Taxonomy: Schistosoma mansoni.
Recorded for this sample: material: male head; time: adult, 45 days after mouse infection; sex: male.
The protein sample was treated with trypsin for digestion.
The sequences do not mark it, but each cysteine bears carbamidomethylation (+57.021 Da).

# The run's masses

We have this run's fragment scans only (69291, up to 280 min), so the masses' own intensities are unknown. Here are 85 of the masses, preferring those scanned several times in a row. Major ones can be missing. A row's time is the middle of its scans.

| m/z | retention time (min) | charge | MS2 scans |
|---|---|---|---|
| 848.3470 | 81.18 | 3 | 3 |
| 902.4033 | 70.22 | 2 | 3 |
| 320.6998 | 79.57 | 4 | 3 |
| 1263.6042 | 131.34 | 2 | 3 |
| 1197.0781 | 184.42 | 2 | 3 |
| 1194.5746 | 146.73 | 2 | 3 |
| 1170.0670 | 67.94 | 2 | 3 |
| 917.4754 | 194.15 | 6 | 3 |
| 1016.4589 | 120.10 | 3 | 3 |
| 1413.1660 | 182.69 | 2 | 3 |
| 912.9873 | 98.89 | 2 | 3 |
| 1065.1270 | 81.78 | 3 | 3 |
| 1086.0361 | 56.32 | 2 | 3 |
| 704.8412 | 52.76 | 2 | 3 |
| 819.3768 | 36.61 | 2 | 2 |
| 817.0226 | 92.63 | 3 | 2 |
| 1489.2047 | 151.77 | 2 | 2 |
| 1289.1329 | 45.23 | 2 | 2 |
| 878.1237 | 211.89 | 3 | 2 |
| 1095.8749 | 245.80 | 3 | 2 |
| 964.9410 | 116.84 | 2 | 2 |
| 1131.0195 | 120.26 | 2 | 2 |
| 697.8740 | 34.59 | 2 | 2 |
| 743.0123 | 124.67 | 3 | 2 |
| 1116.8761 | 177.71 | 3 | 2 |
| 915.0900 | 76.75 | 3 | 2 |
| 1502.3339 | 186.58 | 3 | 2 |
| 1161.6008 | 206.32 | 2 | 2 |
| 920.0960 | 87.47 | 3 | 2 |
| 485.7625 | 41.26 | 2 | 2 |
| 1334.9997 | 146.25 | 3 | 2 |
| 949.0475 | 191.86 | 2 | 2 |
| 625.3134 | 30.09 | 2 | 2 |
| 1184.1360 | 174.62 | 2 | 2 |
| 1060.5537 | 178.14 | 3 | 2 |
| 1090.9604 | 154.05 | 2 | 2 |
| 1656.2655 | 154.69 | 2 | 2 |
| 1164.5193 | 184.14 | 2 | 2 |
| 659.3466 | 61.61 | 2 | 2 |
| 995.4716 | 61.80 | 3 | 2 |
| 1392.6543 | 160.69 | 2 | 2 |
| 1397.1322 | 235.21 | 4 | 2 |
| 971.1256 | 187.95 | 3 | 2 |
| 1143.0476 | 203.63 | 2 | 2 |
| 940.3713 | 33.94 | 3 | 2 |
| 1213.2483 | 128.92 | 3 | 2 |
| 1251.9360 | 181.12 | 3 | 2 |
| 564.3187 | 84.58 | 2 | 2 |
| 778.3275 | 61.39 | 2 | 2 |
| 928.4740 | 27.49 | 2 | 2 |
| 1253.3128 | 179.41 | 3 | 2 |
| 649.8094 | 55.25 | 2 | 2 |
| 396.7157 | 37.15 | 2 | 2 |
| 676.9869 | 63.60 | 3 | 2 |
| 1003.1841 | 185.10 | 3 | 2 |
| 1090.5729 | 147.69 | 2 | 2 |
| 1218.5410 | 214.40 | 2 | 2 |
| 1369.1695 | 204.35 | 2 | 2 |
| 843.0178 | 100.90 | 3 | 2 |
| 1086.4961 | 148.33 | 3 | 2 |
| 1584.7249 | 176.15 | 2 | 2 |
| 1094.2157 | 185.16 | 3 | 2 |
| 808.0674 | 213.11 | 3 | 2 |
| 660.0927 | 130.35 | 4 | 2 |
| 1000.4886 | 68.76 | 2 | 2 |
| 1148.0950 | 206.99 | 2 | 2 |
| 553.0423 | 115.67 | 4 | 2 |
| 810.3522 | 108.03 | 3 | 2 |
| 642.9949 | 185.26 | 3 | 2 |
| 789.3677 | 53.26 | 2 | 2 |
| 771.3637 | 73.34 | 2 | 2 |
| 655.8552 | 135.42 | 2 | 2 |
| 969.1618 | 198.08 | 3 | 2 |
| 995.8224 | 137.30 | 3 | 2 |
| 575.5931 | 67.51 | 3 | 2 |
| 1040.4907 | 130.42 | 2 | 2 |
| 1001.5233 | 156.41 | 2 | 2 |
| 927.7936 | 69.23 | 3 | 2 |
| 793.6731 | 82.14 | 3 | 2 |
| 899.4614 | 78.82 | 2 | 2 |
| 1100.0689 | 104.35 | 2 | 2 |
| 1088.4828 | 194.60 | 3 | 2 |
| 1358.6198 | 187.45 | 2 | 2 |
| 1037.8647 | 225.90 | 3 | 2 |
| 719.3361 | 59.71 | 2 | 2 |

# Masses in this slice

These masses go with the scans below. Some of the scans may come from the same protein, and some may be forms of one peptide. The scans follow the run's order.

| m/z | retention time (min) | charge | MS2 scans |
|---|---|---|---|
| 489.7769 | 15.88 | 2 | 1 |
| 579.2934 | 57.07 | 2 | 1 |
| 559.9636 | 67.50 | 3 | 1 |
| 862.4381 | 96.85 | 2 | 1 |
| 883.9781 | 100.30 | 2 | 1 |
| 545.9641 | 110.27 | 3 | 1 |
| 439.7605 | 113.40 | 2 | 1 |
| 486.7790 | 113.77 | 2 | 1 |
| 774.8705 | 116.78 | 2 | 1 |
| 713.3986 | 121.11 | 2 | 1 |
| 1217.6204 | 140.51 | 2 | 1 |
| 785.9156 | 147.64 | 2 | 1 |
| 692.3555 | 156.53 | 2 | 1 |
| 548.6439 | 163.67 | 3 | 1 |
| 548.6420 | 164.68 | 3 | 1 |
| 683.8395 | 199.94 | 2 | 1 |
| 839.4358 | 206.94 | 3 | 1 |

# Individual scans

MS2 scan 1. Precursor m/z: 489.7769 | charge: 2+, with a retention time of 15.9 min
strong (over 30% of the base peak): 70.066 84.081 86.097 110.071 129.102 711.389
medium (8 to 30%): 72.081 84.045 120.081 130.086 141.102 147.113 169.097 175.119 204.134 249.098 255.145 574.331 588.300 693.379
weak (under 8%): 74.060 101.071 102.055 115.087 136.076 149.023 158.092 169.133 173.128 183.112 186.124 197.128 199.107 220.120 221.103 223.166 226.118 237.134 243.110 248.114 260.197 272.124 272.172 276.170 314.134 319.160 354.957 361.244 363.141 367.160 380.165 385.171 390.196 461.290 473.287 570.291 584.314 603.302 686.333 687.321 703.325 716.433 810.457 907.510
Proposed peptides: {"APVHTQLGR": "high"}
Interpreted peaks: 175.119 = y1, 473.287 = y4, 574.331 = y5, 711.389 = y6, 810.457 = y7, 907.510 = y8, 169.097 = b2, 158.092 = y1-NH3, 693.379 = y6-H2O, 141.102 = a2, 70.066 = immonium P, 72.081 = immonium V, 74.060 = immonium T, 84.045 = immonium Q-NH3, 86.097 = immonium L/I, 101.071 = immonium Q, 110.071 = immonium H
Likely co-fragmented peptide: FKDPTADGK (2+, m/z 489.75): 147.113 = y1, 204.134 = y2, 276.170 = b2, 319.160 = y3, 390.196 = y4, 588.300 = y6, 703.325 = y7

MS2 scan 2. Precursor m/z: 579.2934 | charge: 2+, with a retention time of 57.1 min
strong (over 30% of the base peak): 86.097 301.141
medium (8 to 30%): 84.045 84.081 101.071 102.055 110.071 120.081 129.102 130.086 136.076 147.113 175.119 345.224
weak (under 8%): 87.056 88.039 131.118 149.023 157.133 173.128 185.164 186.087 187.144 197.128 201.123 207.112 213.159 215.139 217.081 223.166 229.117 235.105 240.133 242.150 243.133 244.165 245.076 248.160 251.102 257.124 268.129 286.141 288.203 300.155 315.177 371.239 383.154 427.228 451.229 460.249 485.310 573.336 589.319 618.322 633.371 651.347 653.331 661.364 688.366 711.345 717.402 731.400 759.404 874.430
Proposed peptides: no confident match

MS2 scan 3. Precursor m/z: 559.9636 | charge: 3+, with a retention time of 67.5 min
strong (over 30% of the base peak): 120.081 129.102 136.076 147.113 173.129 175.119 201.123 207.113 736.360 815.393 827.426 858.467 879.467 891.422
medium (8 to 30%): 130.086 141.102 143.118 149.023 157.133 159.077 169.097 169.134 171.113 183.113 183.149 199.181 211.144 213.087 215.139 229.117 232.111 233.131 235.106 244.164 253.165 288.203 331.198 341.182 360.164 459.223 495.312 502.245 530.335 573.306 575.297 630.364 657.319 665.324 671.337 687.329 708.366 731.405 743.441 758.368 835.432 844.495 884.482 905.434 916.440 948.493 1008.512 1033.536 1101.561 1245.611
Proposed peptides: {"KCMRMIDNVLIER": "fairly high"}
Interpreted peaks: 175.119 = y1, 530.335 = y4, 743.441 = y6, 858.467 = y7

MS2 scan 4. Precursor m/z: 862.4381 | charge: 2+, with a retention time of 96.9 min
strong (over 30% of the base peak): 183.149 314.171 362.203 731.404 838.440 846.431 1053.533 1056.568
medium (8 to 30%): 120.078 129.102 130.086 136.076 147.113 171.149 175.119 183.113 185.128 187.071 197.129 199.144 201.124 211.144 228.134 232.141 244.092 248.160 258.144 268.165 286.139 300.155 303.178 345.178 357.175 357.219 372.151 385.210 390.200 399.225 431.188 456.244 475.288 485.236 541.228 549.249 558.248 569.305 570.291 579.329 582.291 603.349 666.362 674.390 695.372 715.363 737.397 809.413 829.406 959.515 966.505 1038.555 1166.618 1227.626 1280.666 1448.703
Proposed peptides: {"ISDQNLSQTASYIAGR": "high"}
Interpreted peaks: 175.119 = y1, 232.141 = y2, 303.178 = y3, 579.329 = y5, 666.362 = y6, 737.397 = y7, 838.440 = y8, 966.505 = y9, 1053.533 = y10, 1166.618 = y11, 1280.666 = y12, 201.124 = b2, 558.248 = b5, 183.113 = b2-H2O, 541.228 = b5-NH3, 136.076 = immonium Y
Likely co-fragmented peptide: VVDALGNPIDGAGAINTK (2+, m/z 862.96): 147.113 = y1, 199.144 = b2, 248.160 = y2, 314.171 = b3, 362.203 = y3, 385.210 = b4, 475.288 = y4, 603.349 = y6, 731.404 = y8, 846.431 = y9, 959.515 = y10, 1056.568 = y11

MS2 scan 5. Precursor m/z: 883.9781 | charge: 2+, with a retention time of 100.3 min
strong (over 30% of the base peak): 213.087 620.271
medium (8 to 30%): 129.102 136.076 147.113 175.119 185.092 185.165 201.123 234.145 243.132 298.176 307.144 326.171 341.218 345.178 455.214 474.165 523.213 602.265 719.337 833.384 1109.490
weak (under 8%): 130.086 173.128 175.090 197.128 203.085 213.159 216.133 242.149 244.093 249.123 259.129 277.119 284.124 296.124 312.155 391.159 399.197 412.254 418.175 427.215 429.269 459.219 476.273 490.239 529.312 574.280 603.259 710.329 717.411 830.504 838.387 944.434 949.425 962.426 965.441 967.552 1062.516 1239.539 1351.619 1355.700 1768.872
Proposed peptides: {"VIQAMEQHLQILESK": "high"}
Interpreted peaks: 147.113 = y1, 234.145 = y2, 476.273 = y4, 717.411 = y6, 830.504 = y7, 967.552 = y8, 1355.700 = y11, 213.159 = b2, 341.218 = b3, 412.254 = b4, 129.102 = y1-H2O, 130.086 = y1-NH3, 216.133 = y2-H2O, 345.178 = y3-H2O, 185.165 = a2
Likely co-fragmented peptide: MAPDIEFENVPSECK (2+, m/z 883.39): 203.085 = b2, 307.144 = y2, 620.271 = y5, 719.337 = y6, 833.384 = y7, 962.426 = y8, 1109.490 = y9, 1351.619 = y11

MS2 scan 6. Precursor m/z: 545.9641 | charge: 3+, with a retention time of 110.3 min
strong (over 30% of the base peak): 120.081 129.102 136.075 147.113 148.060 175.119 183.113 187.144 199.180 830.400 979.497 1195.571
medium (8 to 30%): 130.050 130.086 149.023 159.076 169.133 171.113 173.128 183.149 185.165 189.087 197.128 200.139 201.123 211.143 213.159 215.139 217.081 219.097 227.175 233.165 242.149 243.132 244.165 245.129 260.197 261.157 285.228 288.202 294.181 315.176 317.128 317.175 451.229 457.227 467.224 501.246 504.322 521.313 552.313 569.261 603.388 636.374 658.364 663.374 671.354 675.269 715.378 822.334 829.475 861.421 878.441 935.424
Proposed peptides: {"LLTISETGYHFLNK": "high"}
Interpreted peaks: 147.113 = y1, 261.157 = y2, 521.313 = y4, 658.364 = y5, 878.441 = y7, 979.497 = y8, 1195.571 = y10, 227.175 = b2, 129.102 = y1-H2O, 130.086 = y1-NH3, 861.421 = y7-NH3, 199.180 = a2, 120.081 = immonium F, 136.075 = immonium Y

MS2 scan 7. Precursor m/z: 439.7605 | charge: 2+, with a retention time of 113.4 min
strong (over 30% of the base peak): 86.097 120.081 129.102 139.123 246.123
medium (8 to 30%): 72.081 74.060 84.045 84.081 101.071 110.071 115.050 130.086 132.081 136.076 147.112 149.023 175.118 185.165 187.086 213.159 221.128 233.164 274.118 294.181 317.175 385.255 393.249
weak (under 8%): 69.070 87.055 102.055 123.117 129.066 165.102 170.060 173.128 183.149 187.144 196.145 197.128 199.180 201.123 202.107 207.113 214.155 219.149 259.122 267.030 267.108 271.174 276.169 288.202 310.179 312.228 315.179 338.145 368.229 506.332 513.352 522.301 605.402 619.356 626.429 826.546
Proposed peptides: {"SWVIVFK": "high"}
Interpreted peaks: 147.112 = y1, 294.181 = y2, 393.249 = y3, 506.332 = y4, 605.402 = y5, 274.118 = b2, 129.102 = y1-H2O, 130.086 = y1-NH3, 276.169 = y2-H2O, 246.123 = a2, 185.165 = int VI-CO, 213.159 = int VI, 312.228 = int VIV, 72.081 = immonium V, 84.081 = immonium K-NH3, 86.097 = immonium L/I, 120.081 = immonium F

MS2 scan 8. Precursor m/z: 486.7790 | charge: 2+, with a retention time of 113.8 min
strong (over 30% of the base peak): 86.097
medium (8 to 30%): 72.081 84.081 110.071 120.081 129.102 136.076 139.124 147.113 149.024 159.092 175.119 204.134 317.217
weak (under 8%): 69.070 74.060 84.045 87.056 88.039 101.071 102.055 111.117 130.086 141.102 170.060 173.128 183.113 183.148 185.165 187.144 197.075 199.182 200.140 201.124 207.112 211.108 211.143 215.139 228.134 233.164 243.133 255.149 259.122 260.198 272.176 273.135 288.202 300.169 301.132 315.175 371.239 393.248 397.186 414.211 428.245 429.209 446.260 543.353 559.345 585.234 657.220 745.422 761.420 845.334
Proposed peptides: {"LNWLELGK": "high"}
Interpreted peaks: 147.113 = y1, 204.134 = y2, 317.217 = y3, 446.260 = y4, 559.345 = y5, 745.422 = y6, 228.134 = b2, 414.211 = b3, 129.102 = y1-H2O, 130.086 = y1-NH3, 428.245 = y4-H2O, 211.108 = b2-NH3, 397.186 = b3-NH3, 200.140 = a2, 84.045 = immonium E-H2O, 84.081 = immonium K-NH3, 86.097 = immonium L/I, 87.056 = immonium N, 102.055 = immonium E, 159.092 = immonium W

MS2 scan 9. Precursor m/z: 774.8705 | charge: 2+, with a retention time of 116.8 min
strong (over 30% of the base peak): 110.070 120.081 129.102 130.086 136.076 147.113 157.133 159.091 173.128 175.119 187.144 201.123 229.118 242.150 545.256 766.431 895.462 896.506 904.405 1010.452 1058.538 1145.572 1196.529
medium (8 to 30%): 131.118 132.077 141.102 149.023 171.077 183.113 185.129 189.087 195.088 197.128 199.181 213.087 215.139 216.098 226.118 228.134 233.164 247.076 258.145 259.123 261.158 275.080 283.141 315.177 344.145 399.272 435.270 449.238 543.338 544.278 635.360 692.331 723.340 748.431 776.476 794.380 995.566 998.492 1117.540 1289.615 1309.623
Proposed peptides: {"TSSQSYEMSIFIR": "high"}
Interpreted peaks: 175.119 = y1, 435.270 = y3, 766.431 = y6, 895.462 = y7, 1058.538 = y8, 1145.572 = y9, 189.087 = b2, 748.431 = y6-H2O, 171.077 = b2-H2O, 120.081 = immonium F, 136.076 = immonium Y

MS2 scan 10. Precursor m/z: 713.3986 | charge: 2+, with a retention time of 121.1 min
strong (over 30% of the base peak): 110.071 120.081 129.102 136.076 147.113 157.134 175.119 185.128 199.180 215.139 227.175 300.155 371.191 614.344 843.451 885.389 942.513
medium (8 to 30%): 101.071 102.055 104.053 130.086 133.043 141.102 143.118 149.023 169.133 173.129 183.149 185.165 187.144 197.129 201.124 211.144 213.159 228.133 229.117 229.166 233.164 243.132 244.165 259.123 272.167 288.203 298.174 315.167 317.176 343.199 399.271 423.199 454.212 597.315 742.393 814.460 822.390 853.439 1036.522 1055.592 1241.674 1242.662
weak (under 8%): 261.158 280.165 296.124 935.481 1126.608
Proposed peptides: {"AIDAIVTQPWGVR": "high"}
Interpreted peaks: 175.119 = y1, 614.344 = y5, 742.393 = y6, 843.451 = y7, 942.513 = y8, 1055.592 = y9, 1241.674 = y11, 185.128 = b2, 300.155 = b3, 371.191 = b4, 597.315 = y5-NH3, 157.134 = a2, 343.199 = a4, 101.071 = immonium Q

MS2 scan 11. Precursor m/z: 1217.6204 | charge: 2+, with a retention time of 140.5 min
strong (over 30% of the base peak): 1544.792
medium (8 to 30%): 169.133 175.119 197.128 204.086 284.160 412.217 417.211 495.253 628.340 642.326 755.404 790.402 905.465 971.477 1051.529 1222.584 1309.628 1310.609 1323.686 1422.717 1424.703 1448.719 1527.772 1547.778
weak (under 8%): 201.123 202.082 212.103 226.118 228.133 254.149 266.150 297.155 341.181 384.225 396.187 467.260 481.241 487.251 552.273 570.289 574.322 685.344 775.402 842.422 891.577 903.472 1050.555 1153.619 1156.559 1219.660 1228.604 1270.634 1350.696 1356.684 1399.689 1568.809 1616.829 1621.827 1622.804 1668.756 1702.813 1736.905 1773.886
Proposed peptides: {"VGYPVSGASAPPSNVFLSEANLEK isolated at M+1": "fairly high"}
Interpreted peaks: 574.322 = y5, 790.402 = y7, 903.472 = y8, 1050.555 = y9, 1350.696 = y12, 1544.792 = y14, 1773.886 = y17, 417.211 = b4, 685.344 = y6-H2O, 1527.772 = y14-NH3, 642.326 = b7-H2O, 266.150 = int APP, 284.160 = int PVS, 341.181 = int PVSG, 396.187 = int PPSN, 412.217 = int PVSGA, 495.253 = int PPSNV

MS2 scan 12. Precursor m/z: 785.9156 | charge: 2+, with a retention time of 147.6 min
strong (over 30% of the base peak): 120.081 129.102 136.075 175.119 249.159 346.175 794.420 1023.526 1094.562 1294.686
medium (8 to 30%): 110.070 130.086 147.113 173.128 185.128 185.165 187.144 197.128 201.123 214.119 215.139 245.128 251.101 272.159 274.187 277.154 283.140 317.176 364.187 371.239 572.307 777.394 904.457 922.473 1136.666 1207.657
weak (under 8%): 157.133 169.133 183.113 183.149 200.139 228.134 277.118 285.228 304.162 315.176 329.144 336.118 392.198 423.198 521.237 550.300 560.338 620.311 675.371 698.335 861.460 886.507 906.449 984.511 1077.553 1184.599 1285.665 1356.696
Proposed peptides: {"LYSLATQPFFEVR": "high"}
Interpreted peaks: 175.119 = y1, 274.187 = y2, 550.300 = y4, 794.420 = y6, 922.473 = y7, 1023.526 = y8, 1094.562 = y9, 1207.657 = y10, 1294.686 = y11, 277.154 = b2, 364.187 = b3, 346.175 = b3-H2O, 249.159 = a2, 157.133 = int LA-CO, 173.128 = int SL-CO, 183.113 = int SL-H2O, 185.128 = int LA, 201.123 = int SL, 245.128 = int PF, 251.101 = int YS, 272.159 = int SLA, 277.118 = int FE, 392.198 = int PFF, 521.237 = int PFFE, 620.311 = int PFFEV, 120.081 = immonium F, 136.075 = immonium Y

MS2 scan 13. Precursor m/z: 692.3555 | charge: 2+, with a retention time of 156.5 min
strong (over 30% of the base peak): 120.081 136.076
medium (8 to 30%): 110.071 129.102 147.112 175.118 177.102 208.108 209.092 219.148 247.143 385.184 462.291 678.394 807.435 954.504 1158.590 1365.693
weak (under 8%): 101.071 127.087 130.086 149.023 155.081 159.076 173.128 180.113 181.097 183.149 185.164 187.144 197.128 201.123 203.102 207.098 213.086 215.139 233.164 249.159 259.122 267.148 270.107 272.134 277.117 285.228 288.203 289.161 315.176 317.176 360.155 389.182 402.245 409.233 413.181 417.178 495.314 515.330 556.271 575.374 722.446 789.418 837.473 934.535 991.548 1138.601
Proposed peptides: {"QPGFFEYLLNR": "high"}
Interpreted peaks: 175.118 = y1, 289.161 = y2, 402.245 = y3, 515.330 = y4, 678.394 = y5, 807.435 = y6, 954.504 = y7, 1158.590 = y9, 272.134 = y2-NH3, 789.418 = y6-H2O, 208.108 = b2-H2O, 209.092 = b2-NH3, 413.181 = b4-NH3, 101.071 = a1, 127.087 = int PG-CO, 155.081 = int PG, 277.117 = int FE, 120.081 = immonium F, 136.076 = immonium Y
Likely co-fragmented peptide: VFFGPDFITITK (2+, m/z 692.88): 147.112 = y1, 247.143 = b2, 462.291 = y4, 575.374 = y5, 722.446 = y6, 837.473 = y7, 991.548 = y9

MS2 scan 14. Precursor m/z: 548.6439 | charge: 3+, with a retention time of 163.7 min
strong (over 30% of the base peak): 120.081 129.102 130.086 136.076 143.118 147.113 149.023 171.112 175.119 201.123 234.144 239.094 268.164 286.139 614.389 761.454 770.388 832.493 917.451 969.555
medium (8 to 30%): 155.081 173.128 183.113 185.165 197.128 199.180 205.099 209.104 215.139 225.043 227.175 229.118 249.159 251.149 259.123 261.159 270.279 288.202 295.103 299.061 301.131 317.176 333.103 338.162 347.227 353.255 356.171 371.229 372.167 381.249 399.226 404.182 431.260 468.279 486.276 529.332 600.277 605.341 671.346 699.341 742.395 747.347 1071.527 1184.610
Proposed peptides: {"LGLDLYHAFPGLLSK": "high"}
Interpreted peaks: 147.113 = y1, 234.144 = y2, 347.227 = y3, 614.389 = y6, 761.454 = y7, 832.493 = y8, 969.555 = y9, 171.112 = b2, 399.226 = b4, 1184.610 = b11, 129.102 = y1-H2O, 130.086 = y1-NH3, 143.118 = a2, 371.229 = a4, 155.081 = int PG, 173.128 = int LS-CO, 183.113 = int LS-H2O, 199.180 = int LL-CO, 201.123 = int LS, 209.104 = int HA, 227.175 = int LL, 229.118 = int LD, 268.164 = int PGL, 286.139 = int GLD, 301.131 = int YH, 356.171 = int HAF, 372.167 = int YHA, 381.249 = int PGLL, 468.279 = int PGLLS, 120.081 = immonium F, 136.076 = immonium Y

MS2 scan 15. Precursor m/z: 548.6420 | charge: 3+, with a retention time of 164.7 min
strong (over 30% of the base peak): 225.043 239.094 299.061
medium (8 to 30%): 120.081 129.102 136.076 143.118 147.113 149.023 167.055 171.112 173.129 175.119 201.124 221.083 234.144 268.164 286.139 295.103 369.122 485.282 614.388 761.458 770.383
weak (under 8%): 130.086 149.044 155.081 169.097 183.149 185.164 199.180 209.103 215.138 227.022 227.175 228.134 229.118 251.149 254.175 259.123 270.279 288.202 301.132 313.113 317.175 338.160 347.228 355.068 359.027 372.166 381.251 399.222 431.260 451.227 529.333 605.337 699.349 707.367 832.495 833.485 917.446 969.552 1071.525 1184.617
The same precursor as scan 14. The peaks in common include that scan's b11, y1, y2, y3, y6, y7, y8 and y9.
Proposed peptides: {"LGLDLYHAFPGLLSK": "high"}
Interpreted peaks: 147.113 = y1, 234.144 = y2, 347.228 = y3, 614.388 = y6, 761.458 = y7, 832.495 = y8, 969.552 = y9, 485.282 = y9^2, 171.112 = b2, 399.222 = b4, 1184.617 = b11, 129.102 = y1-H2O, 130.086 = y1-NH3, 143.118 = a2, 268.164 = int PGL, 286.139 = int GLD, 372.166 = int YHA, 381.251 = int PGLL, 120.081 = immonium F, 136.076 = immonium Y

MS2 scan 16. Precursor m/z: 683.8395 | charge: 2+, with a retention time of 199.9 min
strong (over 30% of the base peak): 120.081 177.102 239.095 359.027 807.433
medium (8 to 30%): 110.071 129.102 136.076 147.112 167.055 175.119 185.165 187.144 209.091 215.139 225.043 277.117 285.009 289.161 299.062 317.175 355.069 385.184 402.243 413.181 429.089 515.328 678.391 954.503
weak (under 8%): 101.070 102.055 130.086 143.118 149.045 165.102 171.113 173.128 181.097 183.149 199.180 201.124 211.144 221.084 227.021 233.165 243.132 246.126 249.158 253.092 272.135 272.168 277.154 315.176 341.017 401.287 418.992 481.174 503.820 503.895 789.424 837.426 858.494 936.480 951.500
Compared with scan 13, this peptide measures about 17.03 Da lighter. Recurring here: that scan's y1, y2, y3, y4, y5, y6 and y7.
Proposed peptides: {"[-17.0265]-QPGFFEYLLNR": "high"}
Interpreted peaks: 175.119 = y1, 289.161 = y2, 402.243 = y3, 515.328 = y4, 678.391 = y5, 807.433 = y6, 954.503 = y7, 209.091 = b2, 413.181 = b4, 272.135 = y2-NH3, 789.424 = y6-H2O, 181.097 = a2, 385.184 = a4, 101.070 = immonium Q, 102.055 = immonium E, 120.081 = immonium F, 136.076 = immonium Y

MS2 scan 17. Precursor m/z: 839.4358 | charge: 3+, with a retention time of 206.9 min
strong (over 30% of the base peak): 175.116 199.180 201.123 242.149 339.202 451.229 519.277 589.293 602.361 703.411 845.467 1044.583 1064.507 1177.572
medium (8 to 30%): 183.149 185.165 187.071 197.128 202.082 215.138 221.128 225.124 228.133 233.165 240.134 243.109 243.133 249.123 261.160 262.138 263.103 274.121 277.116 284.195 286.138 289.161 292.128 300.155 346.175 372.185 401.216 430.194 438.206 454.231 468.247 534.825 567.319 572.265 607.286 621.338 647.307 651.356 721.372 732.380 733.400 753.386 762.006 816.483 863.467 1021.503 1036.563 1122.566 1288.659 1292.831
Proposed peptides: {"IQYPGIADSIDADINNLTSLLNR": "fairly high"}
Interpreted peaks: 175.116 = y1, 289.161 = y2, 602.361 = y5, 703.411 = y6, 816.483 = y7, 1044.583 = y9, 242.149 = b2, 721.372 = y13-NH3^2, 225.124 = b2-NH3

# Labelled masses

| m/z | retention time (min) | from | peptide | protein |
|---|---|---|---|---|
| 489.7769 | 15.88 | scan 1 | APVHTQLGR | Putative phosphatidylinositol-binding clathrin assembly protein (A0A3Q0KRJ1) |
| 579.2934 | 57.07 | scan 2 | unassigned | - |
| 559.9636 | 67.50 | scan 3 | KCMRMIDNVLIER | Putative prefoldin subunit 2 (G4VFN5) |
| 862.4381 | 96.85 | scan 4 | ISDQNLSQTASYIAGR | Putative abc1 family (G4V8H4) |
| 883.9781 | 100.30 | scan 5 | VIQAMEQHLQILESK | Putative phosphatidylinositol-binding clathrin assembly protein (A0A3Q0KRJ1) |
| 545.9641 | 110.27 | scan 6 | LLTISETGYHFLNK | 26S proteasome non-ATPase regulatory subunit 5 (A0A3Q0KKZ0) |
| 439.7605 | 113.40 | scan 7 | SWVIVFK | Putative phosphatidylinositol-binding clathrin assembly protein (A0A3Q0KRJ1) |
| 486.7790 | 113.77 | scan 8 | LNWLELGK | 26S proteasome non-ATPase regulatory subunit 5 (A0A3Q0KKZ0) |
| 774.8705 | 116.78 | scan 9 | TSSQSYEMSIFIR | Putative phosphatidylinositol-binding clathrin assembly protein (A0A3Q0KRJ1) |
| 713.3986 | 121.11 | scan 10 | AIDAIVTQPWGVR | 26S proteasome non-ATPase regulatory subunit 5 (A0A3Q0KKZ0) |
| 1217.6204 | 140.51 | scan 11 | VGYPVSGASAPPSNVFLSEANLEK isolated at M+1 | Putative abc1 family (G4V8H4) |
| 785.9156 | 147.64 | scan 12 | LYSLATQPFFEVR | 26S proteasome non-ATPase regulatory subunit 5 (A0A3Q0KKZ0) |
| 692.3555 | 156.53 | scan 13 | QPGFFEYLLNR | 26S proteasome non-ATPase regulatory subunit 5 (A0A3Q0KKZ0) |
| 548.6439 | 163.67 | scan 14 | LGLDLYHAFPGLLSK | Putative phosphatidylinositol-binding clathrin assembly protein (A0A3Q0KRJ1) |
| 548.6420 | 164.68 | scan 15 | LGLDLYHAFPGLLSK | Putative phosphatidylinositol-binding clathrin assembly protein (A0A3Q0KRJ1) |
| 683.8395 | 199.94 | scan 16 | [-17.0265]-QPGFFEYLLNR | 26S proteasome non-ATPase regulatory subunit 5 (A0A3Q0KKZ0) |
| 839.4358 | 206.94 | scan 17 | IQYPGIADSIDADINNLTSLLNR | Putative abc1 family (G4V8H4) |

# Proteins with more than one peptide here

- Scans 1, 5, 7, 9, 14 and 15: 5 peptides of Putative phosphatidylinositol-binding clathrin assembly protein (A0A3Q0KRJ1). These scans cover residues 87-93, 129-141, 249-263, 291-305 and 441-449 of its 738 residues.
- Scans 4, 11 and 17: 3 peptides of Putative abc1 family (G4V8H4). These scans cover residues 54-69, 195-218 and 315-337 of its 605 residues.
- Scans 6, 8, 10, 12, 13 and 16: 5 peptides of 26S proteasome non-ATPase regulatory subunit 5 (A0A3Q0KKZ0). These scans cover residues 226-247, 426-438, 444-456 and 461-471 of its 544 residues.